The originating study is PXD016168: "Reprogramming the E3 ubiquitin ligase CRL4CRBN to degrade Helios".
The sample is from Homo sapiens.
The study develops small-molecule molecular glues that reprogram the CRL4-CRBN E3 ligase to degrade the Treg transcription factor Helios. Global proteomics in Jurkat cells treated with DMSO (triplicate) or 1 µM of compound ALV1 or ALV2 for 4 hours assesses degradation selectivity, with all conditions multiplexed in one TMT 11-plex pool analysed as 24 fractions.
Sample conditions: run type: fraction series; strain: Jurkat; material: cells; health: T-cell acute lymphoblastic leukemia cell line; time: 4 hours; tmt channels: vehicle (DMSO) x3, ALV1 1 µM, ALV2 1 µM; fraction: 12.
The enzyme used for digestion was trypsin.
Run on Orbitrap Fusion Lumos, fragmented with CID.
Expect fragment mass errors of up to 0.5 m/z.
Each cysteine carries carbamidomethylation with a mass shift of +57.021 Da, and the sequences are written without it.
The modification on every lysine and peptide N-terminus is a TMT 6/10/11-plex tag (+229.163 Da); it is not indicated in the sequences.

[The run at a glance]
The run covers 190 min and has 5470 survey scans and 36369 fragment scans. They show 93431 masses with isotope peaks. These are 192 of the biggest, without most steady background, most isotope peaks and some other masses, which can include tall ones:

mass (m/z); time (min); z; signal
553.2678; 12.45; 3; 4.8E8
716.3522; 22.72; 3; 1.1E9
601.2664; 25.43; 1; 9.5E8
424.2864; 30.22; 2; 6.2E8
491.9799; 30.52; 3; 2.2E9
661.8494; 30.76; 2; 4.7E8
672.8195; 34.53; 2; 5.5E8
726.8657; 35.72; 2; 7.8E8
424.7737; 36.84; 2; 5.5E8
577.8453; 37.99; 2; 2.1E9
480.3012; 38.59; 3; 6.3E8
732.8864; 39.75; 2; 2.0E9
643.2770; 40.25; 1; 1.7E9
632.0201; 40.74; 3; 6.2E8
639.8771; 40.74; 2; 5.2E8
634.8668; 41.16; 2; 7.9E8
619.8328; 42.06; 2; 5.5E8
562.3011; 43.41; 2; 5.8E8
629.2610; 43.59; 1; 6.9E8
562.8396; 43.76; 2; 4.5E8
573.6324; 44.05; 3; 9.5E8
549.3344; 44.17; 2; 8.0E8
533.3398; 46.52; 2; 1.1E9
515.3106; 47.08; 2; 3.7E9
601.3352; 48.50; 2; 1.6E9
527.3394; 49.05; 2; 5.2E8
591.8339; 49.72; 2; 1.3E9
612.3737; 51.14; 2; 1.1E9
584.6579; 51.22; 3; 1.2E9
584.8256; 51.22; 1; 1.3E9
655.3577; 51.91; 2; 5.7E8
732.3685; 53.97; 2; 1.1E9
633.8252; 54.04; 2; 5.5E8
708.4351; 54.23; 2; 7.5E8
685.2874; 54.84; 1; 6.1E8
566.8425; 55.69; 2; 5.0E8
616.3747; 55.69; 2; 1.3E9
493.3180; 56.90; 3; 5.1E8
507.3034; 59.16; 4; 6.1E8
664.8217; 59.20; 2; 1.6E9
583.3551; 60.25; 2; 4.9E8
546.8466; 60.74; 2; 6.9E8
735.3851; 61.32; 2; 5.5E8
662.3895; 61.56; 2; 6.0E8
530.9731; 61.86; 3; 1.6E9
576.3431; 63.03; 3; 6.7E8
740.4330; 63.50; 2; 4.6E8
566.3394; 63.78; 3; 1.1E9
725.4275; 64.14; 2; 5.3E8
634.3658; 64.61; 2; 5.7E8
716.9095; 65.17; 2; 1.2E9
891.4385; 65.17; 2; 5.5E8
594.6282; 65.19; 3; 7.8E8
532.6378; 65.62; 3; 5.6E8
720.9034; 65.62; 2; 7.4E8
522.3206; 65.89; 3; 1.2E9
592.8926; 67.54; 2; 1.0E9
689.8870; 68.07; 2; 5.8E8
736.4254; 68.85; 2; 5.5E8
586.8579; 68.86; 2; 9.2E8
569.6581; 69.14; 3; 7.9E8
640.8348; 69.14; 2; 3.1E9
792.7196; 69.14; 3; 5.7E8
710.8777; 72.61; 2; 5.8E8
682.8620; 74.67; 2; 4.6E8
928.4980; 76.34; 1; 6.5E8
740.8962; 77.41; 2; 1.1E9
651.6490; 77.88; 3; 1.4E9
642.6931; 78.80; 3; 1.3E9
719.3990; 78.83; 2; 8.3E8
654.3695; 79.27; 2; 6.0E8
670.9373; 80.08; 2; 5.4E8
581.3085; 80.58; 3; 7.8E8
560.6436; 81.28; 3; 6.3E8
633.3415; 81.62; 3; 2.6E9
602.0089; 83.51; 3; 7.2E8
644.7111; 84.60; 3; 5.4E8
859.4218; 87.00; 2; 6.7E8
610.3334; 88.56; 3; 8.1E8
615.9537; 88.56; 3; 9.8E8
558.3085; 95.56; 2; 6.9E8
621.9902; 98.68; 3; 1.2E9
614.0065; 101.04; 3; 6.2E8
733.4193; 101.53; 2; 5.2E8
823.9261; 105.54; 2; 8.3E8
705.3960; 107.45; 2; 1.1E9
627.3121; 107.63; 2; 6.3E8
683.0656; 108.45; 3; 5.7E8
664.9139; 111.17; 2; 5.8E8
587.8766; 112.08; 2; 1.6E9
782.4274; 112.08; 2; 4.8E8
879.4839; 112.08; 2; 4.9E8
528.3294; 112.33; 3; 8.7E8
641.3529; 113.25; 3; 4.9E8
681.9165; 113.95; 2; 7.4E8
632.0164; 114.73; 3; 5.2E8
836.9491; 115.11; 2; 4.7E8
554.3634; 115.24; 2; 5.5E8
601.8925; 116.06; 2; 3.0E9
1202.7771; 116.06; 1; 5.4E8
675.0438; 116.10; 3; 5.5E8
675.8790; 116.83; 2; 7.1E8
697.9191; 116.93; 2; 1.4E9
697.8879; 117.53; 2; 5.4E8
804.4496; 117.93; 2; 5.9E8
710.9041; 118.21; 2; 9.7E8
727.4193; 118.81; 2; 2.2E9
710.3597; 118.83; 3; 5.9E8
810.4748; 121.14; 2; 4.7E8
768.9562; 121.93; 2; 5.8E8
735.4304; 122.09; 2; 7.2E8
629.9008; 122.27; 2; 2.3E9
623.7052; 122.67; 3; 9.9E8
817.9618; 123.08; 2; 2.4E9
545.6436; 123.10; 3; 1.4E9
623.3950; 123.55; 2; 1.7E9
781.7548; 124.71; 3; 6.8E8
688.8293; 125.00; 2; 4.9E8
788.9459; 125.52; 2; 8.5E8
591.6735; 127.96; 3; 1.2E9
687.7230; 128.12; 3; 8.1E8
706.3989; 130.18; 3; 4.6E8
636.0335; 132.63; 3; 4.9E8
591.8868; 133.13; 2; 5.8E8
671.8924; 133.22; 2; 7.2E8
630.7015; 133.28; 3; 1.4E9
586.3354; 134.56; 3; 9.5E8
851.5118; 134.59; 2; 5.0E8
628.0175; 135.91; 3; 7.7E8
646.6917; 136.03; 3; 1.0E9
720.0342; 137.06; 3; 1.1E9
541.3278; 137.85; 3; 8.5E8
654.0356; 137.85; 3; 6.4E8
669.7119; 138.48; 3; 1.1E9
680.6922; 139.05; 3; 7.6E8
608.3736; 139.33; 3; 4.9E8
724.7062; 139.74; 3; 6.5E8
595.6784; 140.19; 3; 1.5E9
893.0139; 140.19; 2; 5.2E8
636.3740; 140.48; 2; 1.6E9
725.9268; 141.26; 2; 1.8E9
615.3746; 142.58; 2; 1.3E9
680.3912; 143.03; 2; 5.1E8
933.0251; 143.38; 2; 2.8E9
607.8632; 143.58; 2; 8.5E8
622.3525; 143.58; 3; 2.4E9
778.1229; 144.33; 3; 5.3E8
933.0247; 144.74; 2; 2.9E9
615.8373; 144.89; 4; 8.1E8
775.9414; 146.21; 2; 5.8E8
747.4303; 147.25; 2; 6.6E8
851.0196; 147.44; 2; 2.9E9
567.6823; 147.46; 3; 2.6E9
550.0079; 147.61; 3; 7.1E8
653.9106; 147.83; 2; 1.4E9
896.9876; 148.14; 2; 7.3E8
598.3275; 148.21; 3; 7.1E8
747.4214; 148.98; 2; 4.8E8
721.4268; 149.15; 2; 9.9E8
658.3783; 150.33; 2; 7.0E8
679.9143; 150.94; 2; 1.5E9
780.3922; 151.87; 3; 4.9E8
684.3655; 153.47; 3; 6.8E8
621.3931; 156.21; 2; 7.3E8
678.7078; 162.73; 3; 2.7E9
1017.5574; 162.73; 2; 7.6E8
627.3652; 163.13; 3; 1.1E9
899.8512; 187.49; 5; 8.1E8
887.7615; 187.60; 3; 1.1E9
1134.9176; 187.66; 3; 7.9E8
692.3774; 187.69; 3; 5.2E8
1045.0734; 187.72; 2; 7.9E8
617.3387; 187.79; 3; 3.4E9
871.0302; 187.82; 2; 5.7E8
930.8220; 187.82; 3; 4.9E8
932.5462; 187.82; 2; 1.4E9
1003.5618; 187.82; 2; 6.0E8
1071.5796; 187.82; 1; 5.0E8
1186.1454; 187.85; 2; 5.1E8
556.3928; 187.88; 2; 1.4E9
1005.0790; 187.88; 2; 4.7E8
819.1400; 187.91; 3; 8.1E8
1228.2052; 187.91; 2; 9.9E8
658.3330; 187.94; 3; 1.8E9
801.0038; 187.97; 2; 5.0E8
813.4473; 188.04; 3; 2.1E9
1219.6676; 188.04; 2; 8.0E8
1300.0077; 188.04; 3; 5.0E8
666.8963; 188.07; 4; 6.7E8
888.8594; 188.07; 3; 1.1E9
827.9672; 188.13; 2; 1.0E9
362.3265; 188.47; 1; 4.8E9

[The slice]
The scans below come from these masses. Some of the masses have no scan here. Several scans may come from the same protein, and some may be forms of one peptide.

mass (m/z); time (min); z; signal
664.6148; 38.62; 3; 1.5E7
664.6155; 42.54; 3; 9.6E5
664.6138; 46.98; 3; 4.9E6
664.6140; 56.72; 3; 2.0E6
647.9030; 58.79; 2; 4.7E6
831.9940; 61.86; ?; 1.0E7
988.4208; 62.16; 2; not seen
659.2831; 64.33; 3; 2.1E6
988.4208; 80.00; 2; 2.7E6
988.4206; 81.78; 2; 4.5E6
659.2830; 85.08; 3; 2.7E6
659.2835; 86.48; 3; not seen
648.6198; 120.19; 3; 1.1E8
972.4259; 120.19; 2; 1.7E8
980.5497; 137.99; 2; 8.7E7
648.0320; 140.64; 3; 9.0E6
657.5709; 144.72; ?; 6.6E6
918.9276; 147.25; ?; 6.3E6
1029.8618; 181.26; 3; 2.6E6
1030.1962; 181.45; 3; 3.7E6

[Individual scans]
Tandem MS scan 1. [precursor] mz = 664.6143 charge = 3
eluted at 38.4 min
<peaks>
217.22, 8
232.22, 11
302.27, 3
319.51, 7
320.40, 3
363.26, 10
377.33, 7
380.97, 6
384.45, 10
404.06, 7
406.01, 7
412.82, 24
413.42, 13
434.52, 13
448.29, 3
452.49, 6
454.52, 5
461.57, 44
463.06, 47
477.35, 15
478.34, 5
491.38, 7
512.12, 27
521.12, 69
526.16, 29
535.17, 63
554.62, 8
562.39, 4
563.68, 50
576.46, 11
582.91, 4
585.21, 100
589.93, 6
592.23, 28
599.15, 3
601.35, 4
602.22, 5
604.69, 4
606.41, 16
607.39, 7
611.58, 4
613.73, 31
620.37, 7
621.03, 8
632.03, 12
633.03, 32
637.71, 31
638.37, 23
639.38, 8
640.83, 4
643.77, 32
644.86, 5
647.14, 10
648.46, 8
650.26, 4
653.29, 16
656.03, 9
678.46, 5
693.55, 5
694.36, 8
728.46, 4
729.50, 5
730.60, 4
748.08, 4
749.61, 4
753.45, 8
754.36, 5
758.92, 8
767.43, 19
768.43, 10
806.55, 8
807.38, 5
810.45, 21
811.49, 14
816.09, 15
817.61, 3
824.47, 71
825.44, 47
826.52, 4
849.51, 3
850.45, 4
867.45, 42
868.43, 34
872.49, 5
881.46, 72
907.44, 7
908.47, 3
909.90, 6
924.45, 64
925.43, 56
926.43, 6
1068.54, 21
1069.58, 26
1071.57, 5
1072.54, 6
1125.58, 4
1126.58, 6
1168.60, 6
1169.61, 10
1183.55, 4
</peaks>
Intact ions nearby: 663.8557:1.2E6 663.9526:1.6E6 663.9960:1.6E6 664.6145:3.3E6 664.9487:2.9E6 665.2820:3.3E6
Labelled peaks: 232.22 y2 +GR | 363.26 y3 +M | 477.35 y4 +N | 606.41 y5 +E | 753.45 y6 +M[+15.9949] | 810.45 y7 +G | 867.45 y8 +G | 434.52 y8^2 | 924.45 y9 +G | 463.06 y9^2 | 1071.57 y10 +F | 1168.60 y11 +P | 585.21 y11^2 | 613.73 y12^2 +G | 638.37 b4 | 767.43 b5 +E | 824.47 b6 +G | 412.82 b6^2 | 1068.54 b8 +PF | 535.17 b8^2 | 1125.58 b9 +G | 563.68 b9^2 | 592.23 b10^2 +G | 907.44 y9-17 | 478.34 y4 iso1 | 607.39 y5 iso1 | 639.38 b4 iso1 | 754.36 y6 iso1 | 768.43 b5 iso1 | 811.49 y7 iso1 | 825.44 b6 iso1 | 908.47 y9-17 iso1
Interpretation: MGGM[+31.9898]EGPFGGGM[+15.9949]ENMGR
Match confidence: toss-up
Competing matches: M[+31.9898]GGMEGPFGGGM[+15.9949]ENMGR (long shot)
Too few site-determining ions to place the modification firmly.
Source protein: Heterogeneous nuclear ribonucleoprotein M (HNRNPM, P52272)

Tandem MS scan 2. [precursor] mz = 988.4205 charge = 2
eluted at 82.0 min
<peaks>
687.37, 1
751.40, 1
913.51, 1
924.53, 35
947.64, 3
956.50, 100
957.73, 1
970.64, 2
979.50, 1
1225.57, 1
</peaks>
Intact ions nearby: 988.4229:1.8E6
Labelled peaks: 924.53 y9 | 751.40 b5
Interpretation: M[+15.9949]GGMEGPFGGGM[+15.9949]ENMGR
Match confidence: long shot
Competing matches: M[+15.9949]GGMEGPFGGGMENM[+15.9949]GR (long shot); MGGM[+15.9949]EGPFGGGM[+15.9949]ENMGR (long shot); MGGM[+15.9949]EGPFGGGMENM[+15.9949]GR (long shot)
Too few site-determining ions to place the modification firmly.
Source protein: Heterogeneous nuclear ribonucleoprotein M (HNRNPM, P52272), if the peptide is right

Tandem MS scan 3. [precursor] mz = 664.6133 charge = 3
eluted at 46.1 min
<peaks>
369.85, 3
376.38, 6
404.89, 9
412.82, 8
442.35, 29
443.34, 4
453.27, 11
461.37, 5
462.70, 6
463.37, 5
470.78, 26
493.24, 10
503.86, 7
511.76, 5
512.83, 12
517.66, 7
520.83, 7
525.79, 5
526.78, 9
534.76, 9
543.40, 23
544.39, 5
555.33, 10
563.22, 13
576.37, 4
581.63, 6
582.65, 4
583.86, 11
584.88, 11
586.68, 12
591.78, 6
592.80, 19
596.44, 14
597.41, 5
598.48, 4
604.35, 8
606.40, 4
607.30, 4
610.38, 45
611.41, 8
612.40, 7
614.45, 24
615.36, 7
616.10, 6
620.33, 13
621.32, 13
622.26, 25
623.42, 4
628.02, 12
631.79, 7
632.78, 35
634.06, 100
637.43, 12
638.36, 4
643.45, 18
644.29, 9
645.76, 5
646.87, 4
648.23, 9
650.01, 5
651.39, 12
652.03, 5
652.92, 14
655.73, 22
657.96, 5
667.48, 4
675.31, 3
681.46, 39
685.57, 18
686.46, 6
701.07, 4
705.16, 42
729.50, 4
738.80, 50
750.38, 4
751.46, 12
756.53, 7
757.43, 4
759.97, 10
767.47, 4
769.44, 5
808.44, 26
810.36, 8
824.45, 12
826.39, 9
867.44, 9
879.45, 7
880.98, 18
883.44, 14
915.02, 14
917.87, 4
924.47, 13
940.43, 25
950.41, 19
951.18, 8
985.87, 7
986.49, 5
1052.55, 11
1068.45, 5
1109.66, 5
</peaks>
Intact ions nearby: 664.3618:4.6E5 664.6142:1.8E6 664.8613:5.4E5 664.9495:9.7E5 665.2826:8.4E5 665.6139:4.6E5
Labelled peaks: 769.44 y6 | 826.39 y7 +G | 883.44 y8 +G | 442.35 y8^2 | 940.43 y9 +G | 470.78 y9^2 | 592.80 y11^2 +PF | 622.26 b4 | 1052.55 b8 | 526.78 b8^2 | 1109.66 b9 +G | 555.33 b9^2 | 880.98 b15^2 | 620.33 y5-18 | 604.35 b4-18 | 463.37 a3 | 583.86 b10^2 or y11-18^2 | 621.32 y12^2 or y5-17 | 751.46 b5 or y14^2 | 808.44 b6 or y16^2 | 623.42 b4 iso1
Interpretation: M[+15.9949]GGMEGPFGGGMENM[+31.9898]GR
Match confidence: toss-up
Competing matches: MGGM[+15.9949]EGPFGGGMENM[+31.9898]GR (long shot); M[+15.9949]GGMEGPFGGGM[+31.9898]ENMGR (long shot)
Too few site-determining ions to place the modification firmly.
Source protein: Heterogeneous nuclear ribonucleoprotein M (HNRNPM, P52272)

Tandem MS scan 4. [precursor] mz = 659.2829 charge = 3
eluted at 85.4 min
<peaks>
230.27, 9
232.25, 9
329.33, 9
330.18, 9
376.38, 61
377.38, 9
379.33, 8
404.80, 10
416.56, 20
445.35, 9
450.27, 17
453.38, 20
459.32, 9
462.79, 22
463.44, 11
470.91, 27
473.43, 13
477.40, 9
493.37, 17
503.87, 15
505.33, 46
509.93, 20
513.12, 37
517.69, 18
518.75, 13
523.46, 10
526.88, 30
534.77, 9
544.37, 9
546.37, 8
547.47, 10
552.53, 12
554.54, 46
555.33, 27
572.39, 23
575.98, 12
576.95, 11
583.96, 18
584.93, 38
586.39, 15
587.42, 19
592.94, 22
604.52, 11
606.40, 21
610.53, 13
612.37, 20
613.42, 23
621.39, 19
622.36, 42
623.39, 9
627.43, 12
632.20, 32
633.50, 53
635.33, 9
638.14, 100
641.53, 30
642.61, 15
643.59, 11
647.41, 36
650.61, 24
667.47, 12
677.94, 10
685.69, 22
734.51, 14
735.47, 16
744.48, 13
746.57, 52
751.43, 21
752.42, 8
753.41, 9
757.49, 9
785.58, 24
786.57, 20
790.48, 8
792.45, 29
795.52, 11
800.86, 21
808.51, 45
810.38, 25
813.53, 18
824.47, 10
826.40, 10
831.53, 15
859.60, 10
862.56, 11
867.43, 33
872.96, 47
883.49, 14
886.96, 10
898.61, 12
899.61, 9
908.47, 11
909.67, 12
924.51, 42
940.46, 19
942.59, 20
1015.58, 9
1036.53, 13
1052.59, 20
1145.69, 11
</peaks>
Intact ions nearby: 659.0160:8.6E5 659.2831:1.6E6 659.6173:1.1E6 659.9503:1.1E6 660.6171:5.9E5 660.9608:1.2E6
Labelled peaks: 232.25 y2 +GR | 477.40 y4 +NM | 606.40 y5 +E | 753.41 y6 +M[+15.9949] | 810.38 y7 +G | 867.43 y8 +G | 924.51 y9 +G | 462.79 y9^2 | 584.93 y11^2 +PF | 613.42 y12^2 +G | 677.94 y13^2 +E | 622.36 b4 | 751.43 b5 +E | 376.38 b5^2 | 808.51 b6 +G | 1052.59 b8 +PF | 526.88 b8^2 | 583.96 b10^2 +GG | 612.37 b11^2 +G | 872.96 b15^2 | 459.32 y4-18 | 790.48 b6-18 | 623.39 b4 iso1 | 752.42 b5 iso1
Interpretation: M[+15.9949]GGMEGPFGGGM[+15.9949]ENMGR
Match confidence: toss-up
Competing matches: MGGM[+15.9949]EGPFGGGM[+15.9949]ENMGR (long shot); MGGM[+15.9949]EGPFGGGMENM[+15.9949]GR (long shot); M[+15.9949]GGMEGPFGGGMENM[+15.9949]GR (long shot)
Too few site-determining ions to place the modification firmly.
Source protein: Heterogeneous nuclear ribonucleoprotein M (HNRNPM, P52272)

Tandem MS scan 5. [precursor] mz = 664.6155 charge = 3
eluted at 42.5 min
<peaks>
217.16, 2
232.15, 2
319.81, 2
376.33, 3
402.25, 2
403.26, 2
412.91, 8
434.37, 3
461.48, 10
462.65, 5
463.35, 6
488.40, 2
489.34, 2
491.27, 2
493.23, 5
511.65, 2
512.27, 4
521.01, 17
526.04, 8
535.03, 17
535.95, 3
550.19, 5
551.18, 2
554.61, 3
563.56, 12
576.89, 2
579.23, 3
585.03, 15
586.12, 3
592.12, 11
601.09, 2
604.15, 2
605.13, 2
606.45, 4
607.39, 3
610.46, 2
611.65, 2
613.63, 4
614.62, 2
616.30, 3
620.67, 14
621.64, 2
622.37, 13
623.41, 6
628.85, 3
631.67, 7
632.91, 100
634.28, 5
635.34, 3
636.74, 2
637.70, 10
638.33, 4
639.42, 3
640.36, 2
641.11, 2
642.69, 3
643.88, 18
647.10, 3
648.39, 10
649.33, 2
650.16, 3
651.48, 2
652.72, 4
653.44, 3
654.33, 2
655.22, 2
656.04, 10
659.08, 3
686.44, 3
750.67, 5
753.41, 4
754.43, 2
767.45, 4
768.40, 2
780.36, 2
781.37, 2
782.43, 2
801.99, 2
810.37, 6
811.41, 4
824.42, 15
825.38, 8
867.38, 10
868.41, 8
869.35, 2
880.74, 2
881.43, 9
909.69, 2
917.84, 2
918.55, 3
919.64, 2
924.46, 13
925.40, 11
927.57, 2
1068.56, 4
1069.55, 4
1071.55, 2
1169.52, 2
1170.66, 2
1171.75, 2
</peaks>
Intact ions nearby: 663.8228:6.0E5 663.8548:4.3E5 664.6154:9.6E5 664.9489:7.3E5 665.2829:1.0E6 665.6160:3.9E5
Labelled peaks: 493.23 y4 | 622.37 y5 +E | 753.41 y6 +M | 810.37 y7 +G | 867.38 y8 +G | 434.37 y8^2 | 924.46 y9 +G | 585.03 y11^2 +PF | 638.33 b4 | 767.45 b5 +E | 824.42 b6 +G | 461.48 b7^2 +P | 1068.56 b8 +F | 535.03 b8^2 | 563.56 b9^2 +G | 592.12 b10^2 +G | 620.67 b11^2 +G | 526.04 b8-18^2 | 623.41 y5 iso1 | 754.43 y6 iso1 | 768.40 b5 iso1 | 825.38 b6 iso1
Interpretation: MGGM[+31.9898]EGPFGGGMENM[+15.9949]GR
Match confidence: toss-up
Competing matches: M[+31.9898]GGMEGPFGGGMENM[+15.9949]GR (long shot)
Too few site-determining ions to place the modification firmly.
Source protein: Heterogeneous nuclear ribonucleoprotein M (HNRNPM, P52272)

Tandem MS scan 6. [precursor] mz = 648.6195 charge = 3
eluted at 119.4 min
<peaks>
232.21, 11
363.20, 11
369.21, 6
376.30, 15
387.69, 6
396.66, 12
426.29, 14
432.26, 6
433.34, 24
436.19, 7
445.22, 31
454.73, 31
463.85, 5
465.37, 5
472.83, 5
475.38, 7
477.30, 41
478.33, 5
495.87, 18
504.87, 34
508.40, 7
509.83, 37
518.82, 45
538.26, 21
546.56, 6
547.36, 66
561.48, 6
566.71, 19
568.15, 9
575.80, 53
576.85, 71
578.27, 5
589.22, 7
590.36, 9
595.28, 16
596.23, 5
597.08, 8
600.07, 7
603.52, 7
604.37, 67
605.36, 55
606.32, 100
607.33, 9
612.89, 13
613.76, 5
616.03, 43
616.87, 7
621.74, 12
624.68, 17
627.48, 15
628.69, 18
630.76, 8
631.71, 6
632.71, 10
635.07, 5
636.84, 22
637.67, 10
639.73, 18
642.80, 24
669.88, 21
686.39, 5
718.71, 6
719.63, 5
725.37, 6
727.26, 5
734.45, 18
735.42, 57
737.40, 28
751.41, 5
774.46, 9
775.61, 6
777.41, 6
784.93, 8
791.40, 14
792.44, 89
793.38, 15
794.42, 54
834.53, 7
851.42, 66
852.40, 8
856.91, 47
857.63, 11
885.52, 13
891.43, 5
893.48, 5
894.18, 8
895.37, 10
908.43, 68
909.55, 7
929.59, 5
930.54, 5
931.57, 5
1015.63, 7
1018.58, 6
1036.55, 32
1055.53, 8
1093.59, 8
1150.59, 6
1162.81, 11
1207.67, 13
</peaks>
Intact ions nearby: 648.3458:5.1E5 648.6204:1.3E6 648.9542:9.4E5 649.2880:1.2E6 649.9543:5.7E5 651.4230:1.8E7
Labelled peaks: 232.21 y2 +GR | 363.20 y3 +M | 477.30 y4 +N | 737.40 y6 +ME | 369.21 y6^2 | 794.42 y7 +G | 851.42 y8 +G | 426.29 y8^2 | 908.43 y9 +G | 454.73 y9^2 | 1055.53 y10 +F | 576.85 y11^2 +P | 475.38 b3 +MGG | 1036.55 b8 | 518.82 b8^2 | 1093.59 b9 +G | 547.36 b9^2 | 1150.59 b10 +G | 575.80 b10^2 | 1207.67 b11 +G | 604.37 b11^2 | 734.45 b13^2 +ME | 791.40 b14^2 +N | 856.91 b15^2 +M | 885.52 b16^2 +G | 777.41 y7-17 | 891.43 y9-17 | 774.46 b6-18 | 1018.58 b8-18 | 509.83 b8-18^2 | 725.37 b13-18^2 | 606.32 y5 or b4 | 669.88 y13^2 or b12^2 | 735.42 b5 or y14^2 | 792.44 b6 or y16^2 | 642.80 precursor-18^3 | 478.33 y4 iso1 | 852.40 y8 iso1 | 909.55 y9 iso1
Interpretation: MGGMEGPFGGGMENMGR
Match confidence: near certain
Source protein: Heterogeneous nuclear ribonucleoprotein M (HNRNPM, P52272)

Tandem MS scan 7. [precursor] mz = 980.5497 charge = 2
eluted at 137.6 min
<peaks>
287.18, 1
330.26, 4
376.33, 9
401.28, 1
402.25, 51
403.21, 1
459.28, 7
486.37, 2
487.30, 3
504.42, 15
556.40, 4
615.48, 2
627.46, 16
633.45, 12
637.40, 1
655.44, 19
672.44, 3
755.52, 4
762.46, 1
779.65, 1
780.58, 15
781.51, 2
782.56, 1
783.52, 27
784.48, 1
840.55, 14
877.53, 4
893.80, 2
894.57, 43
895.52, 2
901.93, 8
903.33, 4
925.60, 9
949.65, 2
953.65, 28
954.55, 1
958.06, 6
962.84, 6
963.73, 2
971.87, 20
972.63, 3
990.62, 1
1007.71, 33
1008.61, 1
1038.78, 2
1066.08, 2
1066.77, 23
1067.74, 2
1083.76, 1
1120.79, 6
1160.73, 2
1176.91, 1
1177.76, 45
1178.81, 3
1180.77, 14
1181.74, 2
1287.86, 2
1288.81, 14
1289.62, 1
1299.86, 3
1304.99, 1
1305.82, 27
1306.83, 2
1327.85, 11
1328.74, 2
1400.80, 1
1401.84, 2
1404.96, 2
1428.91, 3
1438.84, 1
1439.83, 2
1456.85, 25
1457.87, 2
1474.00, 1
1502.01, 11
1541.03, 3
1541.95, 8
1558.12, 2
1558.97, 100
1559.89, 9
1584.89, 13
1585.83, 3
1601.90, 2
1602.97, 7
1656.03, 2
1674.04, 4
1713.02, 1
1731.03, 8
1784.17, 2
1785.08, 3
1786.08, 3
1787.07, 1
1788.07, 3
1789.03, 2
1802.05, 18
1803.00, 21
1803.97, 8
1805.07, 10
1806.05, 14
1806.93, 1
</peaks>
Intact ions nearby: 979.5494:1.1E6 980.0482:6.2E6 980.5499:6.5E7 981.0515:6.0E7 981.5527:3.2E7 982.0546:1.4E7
Labelled peaks: 376.33 y1 +K | 504.42 y2 +Q | 633.45 y3 +E | 780.58 y4 +F | 894.57 y5 +N | 1007.71 y6 +I | 1120.79 y7 +I | 1177.76 y8 +G | 1305.82 y9 +Q | 1404.96 y10 +V | 1502.01 y11 +P | 1558.97 y12 +G | 1674.04 y13 +D | 402.25 b2 +GD | 459.28 b3 +G | 556.40 b4 +P | 655.44 b5 +V | 783.52 b6 +Q | 840.55 b7 +G | 953.65 b8 +I | 1066.77 b9 +I | 1180.77 b10 +N | 1327.85 b11 +F | 1456.85 b12 +E | 1584.89 b13 +Q | 486.37 y2-18 | 487.30 y2-17 | 615.48 y3-18 | 877.53 y5-17 | 1160.73 y8-17 | 1287.86 y9-18 | 1288.81 y9-17 | 1541.03 y12-18 | 1541.95 y12-17 | 1656.03 y13-18 | 1438.84 b12-18 | 627.46 a5 | 755.52 a6 | 925.60 a8 | 1038.78 a9 | 1299.86 a11 | 1428.91 a12 | 971.87 precursor-18^2 | 403.21 b2 iso1 | 781.51 y4 iso1 | 784.48 b6 iso1 | 895.52 y5 iso1 | 954.55 b8 iso1 | 1008.61 y6 iso1 | 1067.74 b9 iso1 | 1178.81 y8 iso1 | 1181.74 b10 iso1 | 1289.62 y9-17 iso1 | 1306.83 y9 iso1 | 1328.74 b11 iso1 | 1457.87 b12 iso1 | 1559.89 y12 iso1 | 1585.83 b13 iso1
Interpretation: GDGPVQGIINFEQK
Match confidence: near certain
Source protein: Superoxide dismutase [Cu-Zn] (SOD1, P00441)

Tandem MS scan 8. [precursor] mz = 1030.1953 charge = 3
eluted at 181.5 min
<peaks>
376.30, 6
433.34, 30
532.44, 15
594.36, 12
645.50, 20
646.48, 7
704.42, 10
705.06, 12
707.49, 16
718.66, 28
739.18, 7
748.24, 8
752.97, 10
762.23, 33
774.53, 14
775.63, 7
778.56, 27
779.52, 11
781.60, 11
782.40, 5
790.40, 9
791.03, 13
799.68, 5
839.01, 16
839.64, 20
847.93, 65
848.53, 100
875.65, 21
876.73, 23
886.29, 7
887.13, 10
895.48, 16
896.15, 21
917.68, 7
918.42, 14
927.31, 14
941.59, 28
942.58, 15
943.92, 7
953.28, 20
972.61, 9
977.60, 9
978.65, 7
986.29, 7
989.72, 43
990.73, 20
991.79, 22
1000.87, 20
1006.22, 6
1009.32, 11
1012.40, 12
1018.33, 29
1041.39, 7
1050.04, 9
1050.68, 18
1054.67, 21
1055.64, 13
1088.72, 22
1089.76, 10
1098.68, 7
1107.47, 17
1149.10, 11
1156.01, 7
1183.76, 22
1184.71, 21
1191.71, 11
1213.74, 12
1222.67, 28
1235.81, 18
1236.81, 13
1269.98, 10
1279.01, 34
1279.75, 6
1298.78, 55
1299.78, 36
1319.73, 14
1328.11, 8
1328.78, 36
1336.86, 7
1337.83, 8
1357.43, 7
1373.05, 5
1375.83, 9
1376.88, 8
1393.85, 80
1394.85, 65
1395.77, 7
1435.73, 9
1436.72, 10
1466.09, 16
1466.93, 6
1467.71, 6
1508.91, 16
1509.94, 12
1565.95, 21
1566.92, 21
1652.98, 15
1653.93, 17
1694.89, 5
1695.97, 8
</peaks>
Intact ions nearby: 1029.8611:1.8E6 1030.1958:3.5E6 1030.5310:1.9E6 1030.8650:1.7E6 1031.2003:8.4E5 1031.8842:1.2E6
Labelled peaks: 376.30 y1 +K | 433.34 y2 +G | 532.44 y3 +V | 645.50 y4 +L | 774.53 y5 +E | 875.65 y6 +T | 989.72 y7 +N | 1088.72 y8 +V | 1235.81 y9 +F | 1336.86 y10 +T | 1393.85 y11 +G | 1508.91 y12 +N[+0.9840] | 1565.95 y13 +G | 1652.98 y14 +S | 895.48 y15^2 +H | 953.28 y16^2 +D | 1156.01 y19^2 +YIE | 1373.05 y23^2 | 594.36 b3 +NSY | 707.49 b4 +I | 778.56 b5 +A | 941.59 b6 +Y | 1054.67 b7 +I | 1183.76 b8 +E | 1298.78 b9 +D | 1435.73 b10 +H | 718.66 b10^2 | 762.23 b11^2 +S | 790.40 b12^2 +G | 1694.89 b13 +N[+0.9840] | 847.93 b13^2 | 876.73 b14^2 +G | 927.31 b15^2 +T | 1000.87 b16^2 +F | 1050.04 b17^2 +V | 1107.47 b18^2 +N | 1279.01 b21^2 +TEL | 1328.11 b22^2 +V | 972.61 y7-17 | 1375.83 y11-18 | 781.60 b12-18^2 | 839.01 b13-18^2 | 991.79 b16-18^2 | 646.48 y4 iso1 | 775.63 y5 iso1 | 779.52 b5 iso1 | 942.58 b6 iso1 | 990.73 y7 iso1 | 1055.64 b7 iso1 | 1089.76 y8 iso1 | 1184.71 b8 iso1 | 1236.81 y9 iso1 | 1299.78 b9 iso1 | 1394.85 y11 iso1 | 1436.72 b10 iso1 | 1509.94 y12 iso1 | 1566.92 y13 iso1 | 1653.93 y14 iso1
Interpretation: NSYIAYIEDHSGN[+0.9840]GTFVNTELVGK selected as M+1
Match confidence: very likely
Source protein: Serine/threonine-protein kinase Chk2 (CHEK2, O96017)

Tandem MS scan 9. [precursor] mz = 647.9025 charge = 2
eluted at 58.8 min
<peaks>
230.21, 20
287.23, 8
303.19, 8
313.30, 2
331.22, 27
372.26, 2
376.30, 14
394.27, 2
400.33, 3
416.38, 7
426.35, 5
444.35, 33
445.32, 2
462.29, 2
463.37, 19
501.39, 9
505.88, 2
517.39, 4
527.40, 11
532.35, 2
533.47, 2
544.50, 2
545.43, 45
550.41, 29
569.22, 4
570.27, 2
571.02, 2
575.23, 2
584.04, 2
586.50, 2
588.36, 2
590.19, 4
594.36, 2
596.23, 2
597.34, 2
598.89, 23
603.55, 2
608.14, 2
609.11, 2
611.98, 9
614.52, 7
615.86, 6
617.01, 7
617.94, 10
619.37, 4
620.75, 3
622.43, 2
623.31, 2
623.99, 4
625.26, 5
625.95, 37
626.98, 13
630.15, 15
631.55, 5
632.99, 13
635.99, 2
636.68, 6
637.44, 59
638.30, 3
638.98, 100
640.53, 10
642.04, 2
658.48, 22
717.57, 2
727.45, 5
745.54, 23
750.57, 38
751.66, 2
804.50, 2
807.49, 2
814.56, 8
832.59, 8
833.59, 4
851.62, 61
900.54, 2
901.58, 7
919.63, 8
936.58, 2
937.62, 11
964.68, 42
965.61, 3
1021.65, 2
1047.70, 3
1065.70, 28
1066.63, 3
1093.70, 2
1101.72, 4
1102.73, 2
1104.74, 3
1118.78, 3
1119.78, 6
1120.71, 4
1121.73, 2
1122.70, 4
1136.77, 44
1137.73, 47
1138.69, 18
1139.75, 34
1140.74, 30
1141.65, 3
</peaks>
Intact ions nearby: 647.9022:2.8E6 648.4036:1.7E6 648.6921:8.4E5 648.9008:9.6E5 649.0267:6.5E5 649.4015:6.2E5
Labelled peaks: 376.30 y1 +K | 463.37 y2 +S | 550.41 y3 +S | 637.44 y4 +S | 750.57 y5 +L | 851.62 y6 +T | 964.68 y7 +L | 331.22 b1 +T | 444.35 b2 +L | 545.43 b3 +T | 658.48 b4 +L | 745.54 b5 +S | 832.59 b6 +S | 919.63 b7 +S | 619.37 y4-18 | 527.40 b3-18 | 640.53 b4-18 | 727.45 b5-18 | 814.56 b6-18 | 901.58 b7-18 | 303.19 a1 | 416.38 a2 | 517.39 a3 | 717.57 a5 | 638.98 precursor-18^2 | 638.30 y4 iso1 | 751.66 y5 iso1 | 965.61 y7 iso1
Interpretation: TLTLSSSK
Match confidence: near certain
Source protein: Calmodulin-regulated spectrin-associated protein 1 (CAMSAP1, Q5T5Y3)

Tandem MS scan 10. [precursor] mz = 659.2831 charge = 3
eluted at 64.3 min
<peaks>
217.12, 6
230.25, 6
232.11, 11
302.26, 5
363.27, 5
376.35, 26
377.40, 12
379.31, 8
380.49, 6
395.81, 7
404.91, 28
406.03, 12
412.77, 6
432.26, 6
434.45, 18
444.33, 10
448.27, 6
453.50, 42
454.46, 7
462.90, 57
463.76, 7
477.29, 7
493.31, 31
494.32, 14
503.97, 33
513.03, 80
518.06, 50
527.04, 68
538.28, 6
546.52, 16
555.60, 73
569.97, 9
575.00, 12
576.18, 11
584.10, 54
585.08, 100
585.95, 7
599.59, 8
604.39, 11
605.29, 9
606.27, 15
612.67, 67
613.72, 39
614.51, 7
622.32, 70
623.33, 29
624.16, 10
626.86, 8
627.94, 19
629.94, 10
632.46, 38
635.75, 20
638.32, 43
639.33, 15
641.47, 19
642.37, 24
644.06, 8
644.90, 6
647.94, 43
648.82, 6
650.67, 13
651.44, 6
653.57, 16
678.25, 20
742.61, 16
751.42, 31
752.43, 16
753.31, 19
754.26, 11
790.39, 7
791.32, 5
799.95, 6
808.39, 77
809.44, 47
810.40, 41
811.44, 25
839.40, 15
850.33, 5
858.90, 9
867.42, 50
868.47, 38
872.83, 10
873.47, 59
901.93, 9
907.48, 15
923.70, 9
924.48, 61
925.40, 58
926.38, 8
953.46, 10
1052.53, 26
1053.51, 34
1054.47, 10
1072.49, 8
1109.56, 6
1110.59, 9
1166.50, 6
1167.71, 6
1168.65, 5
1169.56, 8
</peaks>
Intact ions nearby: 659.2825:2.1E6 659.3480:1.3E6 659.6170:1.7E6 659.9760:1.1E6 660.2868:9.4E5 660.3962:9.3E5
Labelled peaks: 232.11 y2 +GR | 379.31 y3 +M[+15.9949] | 493.31 y4 +N | 753.31 y6 +ME | 810.40 y7 +G | 867.42 y8 +G | 434.45 y8^2 | 924.48 y9 +G | 462.90 y9^2 | 585.08 y11^2 +PF | 1052.53 b8 | 527.04 b8^2 | 1109.56 b9 +G | 555.60 b9^2 | 1166.50 b10 +G | 584.10 b10^2 | 612.67 b11^2 +G | 872.83 b15^2 | 546.52 b9-18^2 | 575.00 b10-18^2 | 622.32 y5 or b4 | 678.25 y13^2 or b12^2 | 751.42 b5 or y14^2 | 808.39 b6 or y16^2 | 653.57 precursor-18^3 | 494.32 y4 iso1 | 754.26 y6 iso1 | 811.44 y7 iso1
Interpretation: MGGM[+15.9949]EGPFGGGMENM[+15.9949]GR
Match confidence: toss-up
Competing matches: M[+15.9949]GGMEGPFGGGMENM[+15.9949]GR (long shot); M[+15.9949]GGMEGPFGGGM[+15.9949]ENMGR (long shot); MGGM[+15.9949]EGPFGGGM[+15.9949]ENMGR (long shot)
Too few site-determining ions to place the modification firmly.
Source protein: Heterogeneous nuclear ribonucleoprotein M (HNRNPM, P52272)

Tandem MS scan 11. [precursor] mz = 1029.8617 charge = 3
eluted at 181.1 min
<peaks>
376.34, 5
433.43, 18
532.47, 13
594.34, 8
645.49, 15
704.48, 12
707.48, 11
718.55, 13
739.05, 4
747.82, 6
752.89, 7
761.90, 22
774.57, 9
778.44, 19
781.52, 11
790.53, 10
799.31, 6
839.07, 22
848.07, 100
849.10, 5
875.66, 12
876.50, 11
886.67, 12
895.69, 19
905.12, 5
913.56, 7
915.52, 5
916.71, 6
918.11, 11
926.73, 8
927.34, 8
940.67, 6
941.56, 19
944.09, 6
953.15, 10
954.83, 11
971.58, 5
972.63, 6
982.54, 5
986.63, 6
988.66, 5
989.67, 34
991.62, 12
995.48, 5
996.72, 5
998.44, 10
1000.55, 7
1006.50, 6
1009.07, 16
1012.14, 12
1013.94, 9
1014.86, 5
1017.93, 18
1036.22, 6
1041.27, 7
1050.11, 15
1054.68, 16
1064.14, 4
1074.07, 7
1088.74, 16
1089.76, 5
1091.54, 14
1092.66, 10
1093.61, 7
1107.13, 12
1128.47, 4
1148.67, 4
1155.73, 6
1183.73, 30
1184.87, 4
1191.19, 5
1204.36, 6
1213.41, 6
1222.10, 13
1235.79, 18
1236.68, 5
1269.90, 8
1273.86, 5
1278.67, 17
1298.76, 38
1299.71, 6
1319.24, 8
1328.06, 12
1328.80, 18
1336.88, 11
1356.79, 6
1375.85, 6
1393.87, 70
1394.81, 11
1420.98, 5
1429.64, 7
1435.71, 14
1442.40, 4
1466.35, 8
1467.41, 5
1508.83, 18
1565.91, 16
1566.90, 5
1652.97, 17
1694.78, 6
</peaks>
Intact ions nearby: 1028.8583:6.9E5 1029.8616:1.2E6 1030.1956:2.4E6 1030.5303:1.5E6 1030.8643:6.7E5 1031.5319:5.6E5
Labelled peaks: 376.34 y1 +K | 433.43 y2 +G | 532.47 y3 +V | 645.49 y4 +L | 774.57 y5 +E | 875.66 y6 +T | 989.67 y7 +N | 1088.74 y8 +V | 1235.79 y9 +F | 1336.88 y10 +T | 1393.87 y11 +G | 1508.83 y12 +N[+0.9840] | 1565.91 y13 +G | 1652.97 y14 +S | 895.69 y15^2 +H | 953.15 y16^2 +D | 1017.93 y17^2 +E | 1074.07 y18^2 +I | 1191.19 y20^2 +AY | 594.34 b3 +NSY | 707.48 b4 +I | 778.44 b5 +A | 941.56 b6 +Y | 1054.68 b7 +I | 1183.73 b8 +E | 1298.76 b9 +D | 1435.71 b10 +H | 718.55 b10^2 | 761.90 b11^2 +S | 790.53 b12^2 +G | 1694.78 b13 +N[+0.9840] | 848.07 b13^2 | 1000.55 b16^2 +GTF | 1050.11 b17^2 +V | 1107.13 b18^2 +N | 1222.10 b20^2 +TE | 1278.67 b21^2 +L | 1356.79 b23^2 +VG | 971.58 y7-18 | 972.63 y7-17 | 1375.85 y11-18 | 944.09 y16-18^2 | 781.52 b12-18^2 | 839.07 b13-18^2 | 918.11 b15-18^2 | 991.62 b16-18^2 | 1269.90 b21-18^2 | 1319.24 b22-18^2 | 913.56 a6 | 886.67 y15-18^2 or y22^3 | 1089.76 y8 iso1 | 1184.87 b8 iso1 | 1236.68 y9 iso1 | 1299.71 b9 iso1 | 1394.81 y11 iso1 | 1566.90 y13 iso1
Interpretation: NSYIAYIEDHSGN[+0.9840]GTFVNTELVGK
Match confidence: near certain
Source protein: Serine/threonine-protein kinase Chk2 (CHEK2, O96017)

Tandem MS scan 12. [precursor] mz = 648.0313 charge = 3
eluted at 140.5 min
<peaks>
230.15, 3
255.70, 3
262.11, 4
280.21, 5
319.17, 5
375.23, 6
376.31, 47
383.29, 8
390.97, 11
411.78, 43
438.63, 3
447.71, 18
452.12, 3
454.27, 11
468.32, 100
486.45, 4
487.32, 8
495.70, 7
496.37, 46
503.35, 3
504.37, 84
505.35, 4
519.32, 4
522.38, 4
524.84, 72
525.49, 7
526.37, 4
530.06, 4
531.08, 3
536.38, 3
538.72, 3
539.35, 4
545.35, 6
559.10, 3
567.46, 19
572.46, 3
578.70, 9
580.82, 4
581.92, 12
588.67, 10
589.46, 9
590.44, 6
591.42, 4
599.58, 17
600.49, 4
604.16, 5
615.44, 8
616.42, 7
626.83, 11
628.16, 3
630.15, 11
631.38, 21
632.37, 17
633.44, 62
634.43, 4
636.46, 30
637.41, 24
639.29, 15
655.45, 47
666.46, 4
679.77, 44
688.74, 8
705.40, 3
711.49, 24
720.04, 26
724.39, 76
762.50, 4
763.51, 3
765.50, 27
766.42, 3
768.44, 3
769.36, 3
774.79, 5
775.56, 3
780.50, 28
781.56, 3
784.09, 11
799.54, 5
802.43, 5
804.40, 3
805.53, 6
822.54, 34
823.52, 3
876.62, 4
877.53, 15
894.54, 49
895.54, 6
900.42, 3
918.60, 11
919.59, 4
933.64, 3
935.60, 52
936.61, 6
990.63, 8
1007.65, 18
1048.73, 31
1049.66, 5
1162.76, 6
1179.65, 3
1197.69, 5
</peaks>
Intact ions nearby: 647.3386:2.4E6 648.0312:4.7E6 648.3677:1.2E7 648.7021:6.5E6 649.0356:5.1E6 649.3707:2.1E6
Against scan 7, the neutral mass is about 18.01 Da lighter. The peaks in common include that scan's y1, y2, y3, y4, y5 and y6. Moved by the same mass: scan 7's b6 to 765.50, b7 to 822.54, b8 to 935.60, b9 to 1048.73, b10 to 1162.76.
Labelled peaks: 376.31 y1 +K | 504.37 y2 +Q | 633.44 y3 +E | 780.50 y4 +F | 390.97 y4^2 | 894.54 y5 +N | 447.71 y5^2 | 1007.65 y6 +I | 765.50 b6 | 383.29 b6^2 | 822.54 b7 +G | 411.78 b7^2 | 935.60 b8 +I | 468.32 b8^2 | 1048.73 b9 +I | 524.84 b9^2 | 1162.76 b10 +N | 581.92 b10^2 | 655.45 b11^2 +F | 720.04 b12^2 +E | 784.09 b13^2 +Q | 487.32 y2-17 | 615.44 y3-18 | 762.50 y4-18 | 877.53 y5-17 | 990.63 y6-17 | 505.35 y2 iso1 | 634.43 y3 iso1 | 766.42 b6 iso1 | 781.56 y4 iso1 | 823.52 b7 iso1 | 895.54 y5 iso1 | 936.61 b8 iso1 | 1049.66 b9 iso1
Interpretation: GD[-18.0106]GPVQGIINFEQK
Match confidence: likely
Source protein: Superoxide dismutase [Cu-Zn] (SOD1, P00441), if the peptide is right

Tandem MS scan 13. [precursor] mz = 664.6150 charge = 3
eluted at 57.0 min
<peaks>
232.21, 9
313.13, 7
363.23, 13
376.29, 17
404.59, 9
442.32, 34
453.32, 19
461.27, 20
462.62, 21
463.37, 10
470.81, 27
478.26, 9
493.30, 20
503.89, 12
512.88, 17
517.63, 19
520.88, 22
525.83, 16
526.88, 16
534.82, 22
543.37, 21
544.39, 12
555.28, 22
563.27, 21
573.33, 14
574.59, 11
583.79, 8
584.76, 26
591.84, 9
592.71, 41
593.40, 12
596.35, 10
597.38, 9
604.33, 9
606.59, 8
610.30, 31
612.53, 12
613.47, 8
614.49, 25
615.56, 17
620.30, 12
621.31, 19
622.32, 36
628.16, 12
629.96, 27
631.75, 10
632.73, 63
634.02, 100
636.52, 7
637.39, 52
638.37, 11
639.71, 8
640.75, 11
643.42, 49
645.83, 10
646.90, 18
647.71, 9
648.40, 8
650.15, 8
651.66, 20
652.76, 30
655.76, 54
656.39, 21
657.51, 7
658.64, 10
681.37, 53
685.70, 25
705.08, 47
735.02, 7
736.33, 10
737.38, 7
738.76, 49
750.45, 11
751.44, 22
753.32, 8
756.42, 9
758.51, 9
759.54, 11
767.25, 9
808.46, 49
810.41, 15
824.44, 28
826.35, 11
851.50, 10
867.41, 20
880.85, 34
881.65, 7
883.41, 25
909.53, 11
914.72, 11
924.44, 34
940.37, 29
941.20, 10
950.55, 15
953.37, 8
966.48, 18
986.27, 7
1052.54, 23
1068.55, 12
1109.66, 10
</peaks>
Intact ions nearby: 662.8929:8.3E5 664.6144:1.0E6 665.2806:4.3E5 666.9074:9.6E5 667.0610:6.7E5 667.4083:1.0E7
Labelled peaks: 232.21 y2 +GR | 363.23 y3 +M | 826.35 y7 | 883.41 y8 +G | 442.32 y8^2 | 940.37 y9 +G | 470.81 y9^2 | 592.71 y11^2 +PF | 621.31 y12^2 +G | 622.32 b4 | 1052.54 b8 | 526.88 b8^2 | 555.28 b9^2 +G | 758.51 b13^2 | 880.85 b15^2 +NM | 909.53 b16^2 +G | 604.33 b4-18 | 583.79 b10^2 or y11-18^2 | 612.53 b11^2 or y12-18^2 | 751.44 b5 or y14^2 | 808.46 y16^2 or b6 | 941.20 y9 iso1
Interpretation: M[+15.9949]GGMEGPFGGGM[+31.9898]ENMGR
Match confidence: toss-up
Competing matches: MGGM[+15.9949]EGPFGGGM[+31.9898]ENMGR (long shot); M[+15.9949]GGMEGPFGGGMENM[+31.9898]GR (long shot)
Too few site-determining ions to place the modification firmly.
Source protein: Heterogeneous nuclear ribonucleoprotein M (HNRNPM, P52272), if the peptide is right

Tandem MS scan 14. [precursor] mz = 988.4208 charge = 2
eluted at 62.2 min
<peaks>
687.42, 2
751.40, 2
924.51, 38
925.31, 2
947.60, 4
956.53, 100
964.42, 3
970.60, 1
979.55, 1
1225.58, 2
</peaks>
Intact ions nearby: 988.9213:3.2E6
Labelled peaks: 924.51 y9 | 1225.58 y12 +GPF | 751.40 b5 | 925.31 y9 iso1
Interpretation: M[+15.9949]GGMEGPFGGGM[+15.9949]ENMGR
Match confidence: long shot
Competing matches: M[+15.9949]GGMEGPFGGGMENM[+15.9949]GR (long shot); MGGM[+15.9949]EGPFGGGM[+15.9949]ENMGR (long shot); MGGM[+15.9949]EGPFGGGMENM[+15.9949]GR (long shot)
Too few site-determining ions to place the modification firmly.
Source protein: Heterogeneous nuclear ribonucleoprotein M (HNRNPM, P52272), if the peptide is right

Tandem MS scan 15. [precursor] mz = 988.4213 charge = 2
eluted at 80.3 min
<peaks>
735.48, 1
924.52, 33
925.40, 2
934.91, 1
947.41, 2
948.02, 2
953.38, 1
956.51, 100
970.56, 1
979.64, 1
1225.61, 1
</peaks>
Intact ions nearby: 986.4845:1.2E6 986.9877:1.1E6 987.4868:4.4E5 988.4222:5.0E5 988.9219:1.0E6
Labelled peaks: 924.52 y9 | 925.40 y9 iso1
Interpretation: M[+15.9949]GGMEGPFGGGM[+15.9949]ENMGR
Match confidence: long shot
Competing matches: M[+15.9949]GGMEGPFGGGMENM[+15.9949]GR (long shot); MGGM[+15.9949]EGPFGGGM[+15.9949]ENMGR (long shot); MGGM[+15.9949]EGPFGGGMENM[+15.9949]GR (long shot)
Too few site-determining ions to place the modification firmly.
Source protein: Heterogeneous nuclear ribonucleoprotein M (HNRNPM, P52272), if the peptide is right

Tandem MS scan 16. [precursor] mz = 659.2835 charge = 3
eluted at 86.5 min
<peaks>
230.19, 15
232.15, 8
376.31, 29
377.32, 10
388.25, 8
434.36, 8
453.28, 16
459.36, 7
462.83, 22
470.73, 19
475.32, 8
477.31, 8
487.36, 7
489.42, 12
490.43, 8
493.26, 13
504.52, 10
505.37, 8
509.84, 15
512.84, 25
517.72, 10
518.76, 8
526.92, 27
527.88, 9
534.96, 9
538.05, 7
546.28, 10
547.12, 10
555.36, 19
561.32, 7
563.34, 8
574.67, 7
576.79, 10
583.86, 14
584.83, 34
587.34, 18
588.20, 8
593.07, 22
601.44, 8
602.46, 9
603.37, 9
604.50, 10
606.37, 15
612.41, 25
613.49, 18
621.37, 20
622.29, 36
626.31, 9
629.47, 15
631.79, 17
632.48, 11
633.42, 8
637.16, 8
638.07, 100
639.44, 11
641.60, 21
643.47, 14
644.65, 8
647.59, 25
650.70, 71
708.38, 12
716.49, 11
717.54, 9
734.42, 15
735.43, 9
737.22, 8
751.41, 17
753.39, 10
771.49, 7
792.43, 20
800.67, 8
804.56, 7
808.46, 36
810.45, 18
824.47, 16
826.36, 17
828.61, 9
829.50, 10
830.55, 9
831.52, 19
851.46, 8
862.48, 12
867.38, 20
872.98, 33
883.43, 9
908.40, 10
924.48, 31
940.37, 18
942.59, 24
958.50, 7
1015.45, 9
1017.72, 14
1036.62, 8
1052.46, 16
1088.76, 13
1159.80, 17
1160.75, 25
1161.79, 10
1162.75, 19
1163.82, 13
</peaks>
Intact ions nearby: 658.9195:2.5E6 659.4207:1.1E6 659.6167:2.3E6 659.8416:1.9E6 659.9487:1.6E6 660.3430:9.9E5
Labelled peaks: 232.15 y2 +GR | 477.31 y4 +NM | 606.37 y5 +E | 753.39 y6 +M[+15.9949] | 810.45 y7 +G | 867.38 y8 +G | 434.36 y8^2 | 924.48 y9 +G | 462.83 y9^2 | 584.83 y11^2 +PF | 475.32 b3 +MGG | 622.29 b4 +M[+15.9949] | 1052.46 b8 | 526.92 b8^2 | 555.36 b9^2 +G | 583.86 b10^2 +G | 612.41 b11^2 +G | 872.98 b15^2 | 459.36 y4-18 | 751.41 b5 or y14^2 | 808.46 b6 or y16^2
Interpretation: MGGM[+15.9949]EGPFGGGM[+15.9949]ENMGR
Match confidence: toss-up
Competing matches: M[+15.9949]GGMEGPFGGGM[+15.9949]ENMGR (long shot); MGGM[+15.9949]EGPFGGGMENM[+15.9949]GR (long shot); M[+15.9949]GGMEGPFGGGMENM[+15.9949]GR (long shot)
Too few site-determining ions to place the modification firmly.
Source protein: Heterogeneous nuclear ribonucleoprotein M (HNRNPM, P52272)

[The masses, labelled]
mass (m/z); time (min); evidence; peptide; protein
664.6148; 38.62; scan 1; MGGM[+31.9898]EGPFGGGM[+15.9949]ENMGR (site uncertain); HNRNPM
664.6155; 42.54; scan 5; MGGM[+31.9898]EGPFGGGMENM[+15.9949]GR (site uncertain); HNRNPM
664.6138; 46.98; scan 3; M[+15.9949]GGMEGPFGGGMENM[+31.9898]GR (site uncertain); HNRNPM
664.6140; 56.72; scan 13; M[+15.9949]GGMEGPFGGGM[+31.9898]ENMGR (only a guess); HNRNPM, if the peptide is right
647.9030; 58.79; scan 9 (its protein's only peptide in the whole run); TLTLSSSK; CAMSAP1 (rests on one peptide)
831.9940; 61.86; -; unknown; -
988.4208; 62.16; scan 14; M[+15.9949]GGMEGPFGGGM[+15.9949]ENMGR (only a guess); HNRNPM, if the peptide is right
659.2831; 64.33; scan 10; MGGM[+15.9949]EGPFGGGMENM[+15.9949]GR (site uncertain); HNRNPM
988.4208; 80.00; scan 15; M[+15.9949]GGMEGPFGGGM[+15.9949]ENMGR (only a guess); HNRNPM, if the peptide is right
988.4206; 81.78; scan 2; M[+15.9949]GGMEGPFGGGM[+15.9949]ENMGR (only a guess); HNRNPM, if the peptide is right
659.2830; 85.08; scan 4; M[+15.9949]GGMEGPFGGGM[+15.9949]ENMGR (site uncertain); HNRNPM
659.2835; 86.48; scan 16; MGGM[+15.9949]EGPFGGGM[+15.9949]ENMGR (site uncertain); HNRNPM
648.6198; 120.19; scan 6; MGGMEGPFGGGMENMGR; HNRNPM
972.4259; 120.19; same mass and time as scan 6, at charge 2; MGGMEGPFGGGMENMGR; HNRNPM
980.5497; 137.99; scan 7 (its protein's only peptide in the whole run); GDGPVQGIINFEQK; SOD1 (rests on one peptide)
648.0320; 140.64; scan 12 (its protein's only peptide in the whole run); GD[-18.0106]GPVQGIINFEQK (uncertain); SOD1, if the peptide is right (rests on one peptide)
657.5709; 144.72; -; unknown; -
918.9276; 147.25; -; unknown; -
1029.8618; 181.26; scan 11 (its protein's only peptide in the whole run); NSYIAYIEDHSGN[+0.9840]GTFVNTELVGK; CHEK2 (rests on one peptide)
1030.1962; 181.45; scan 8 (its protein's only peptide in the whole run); NSYIAYIEDHSGN[+0.9840]GTFVNTELVGK selected as M+1; CHEK2 (rests on one peptide)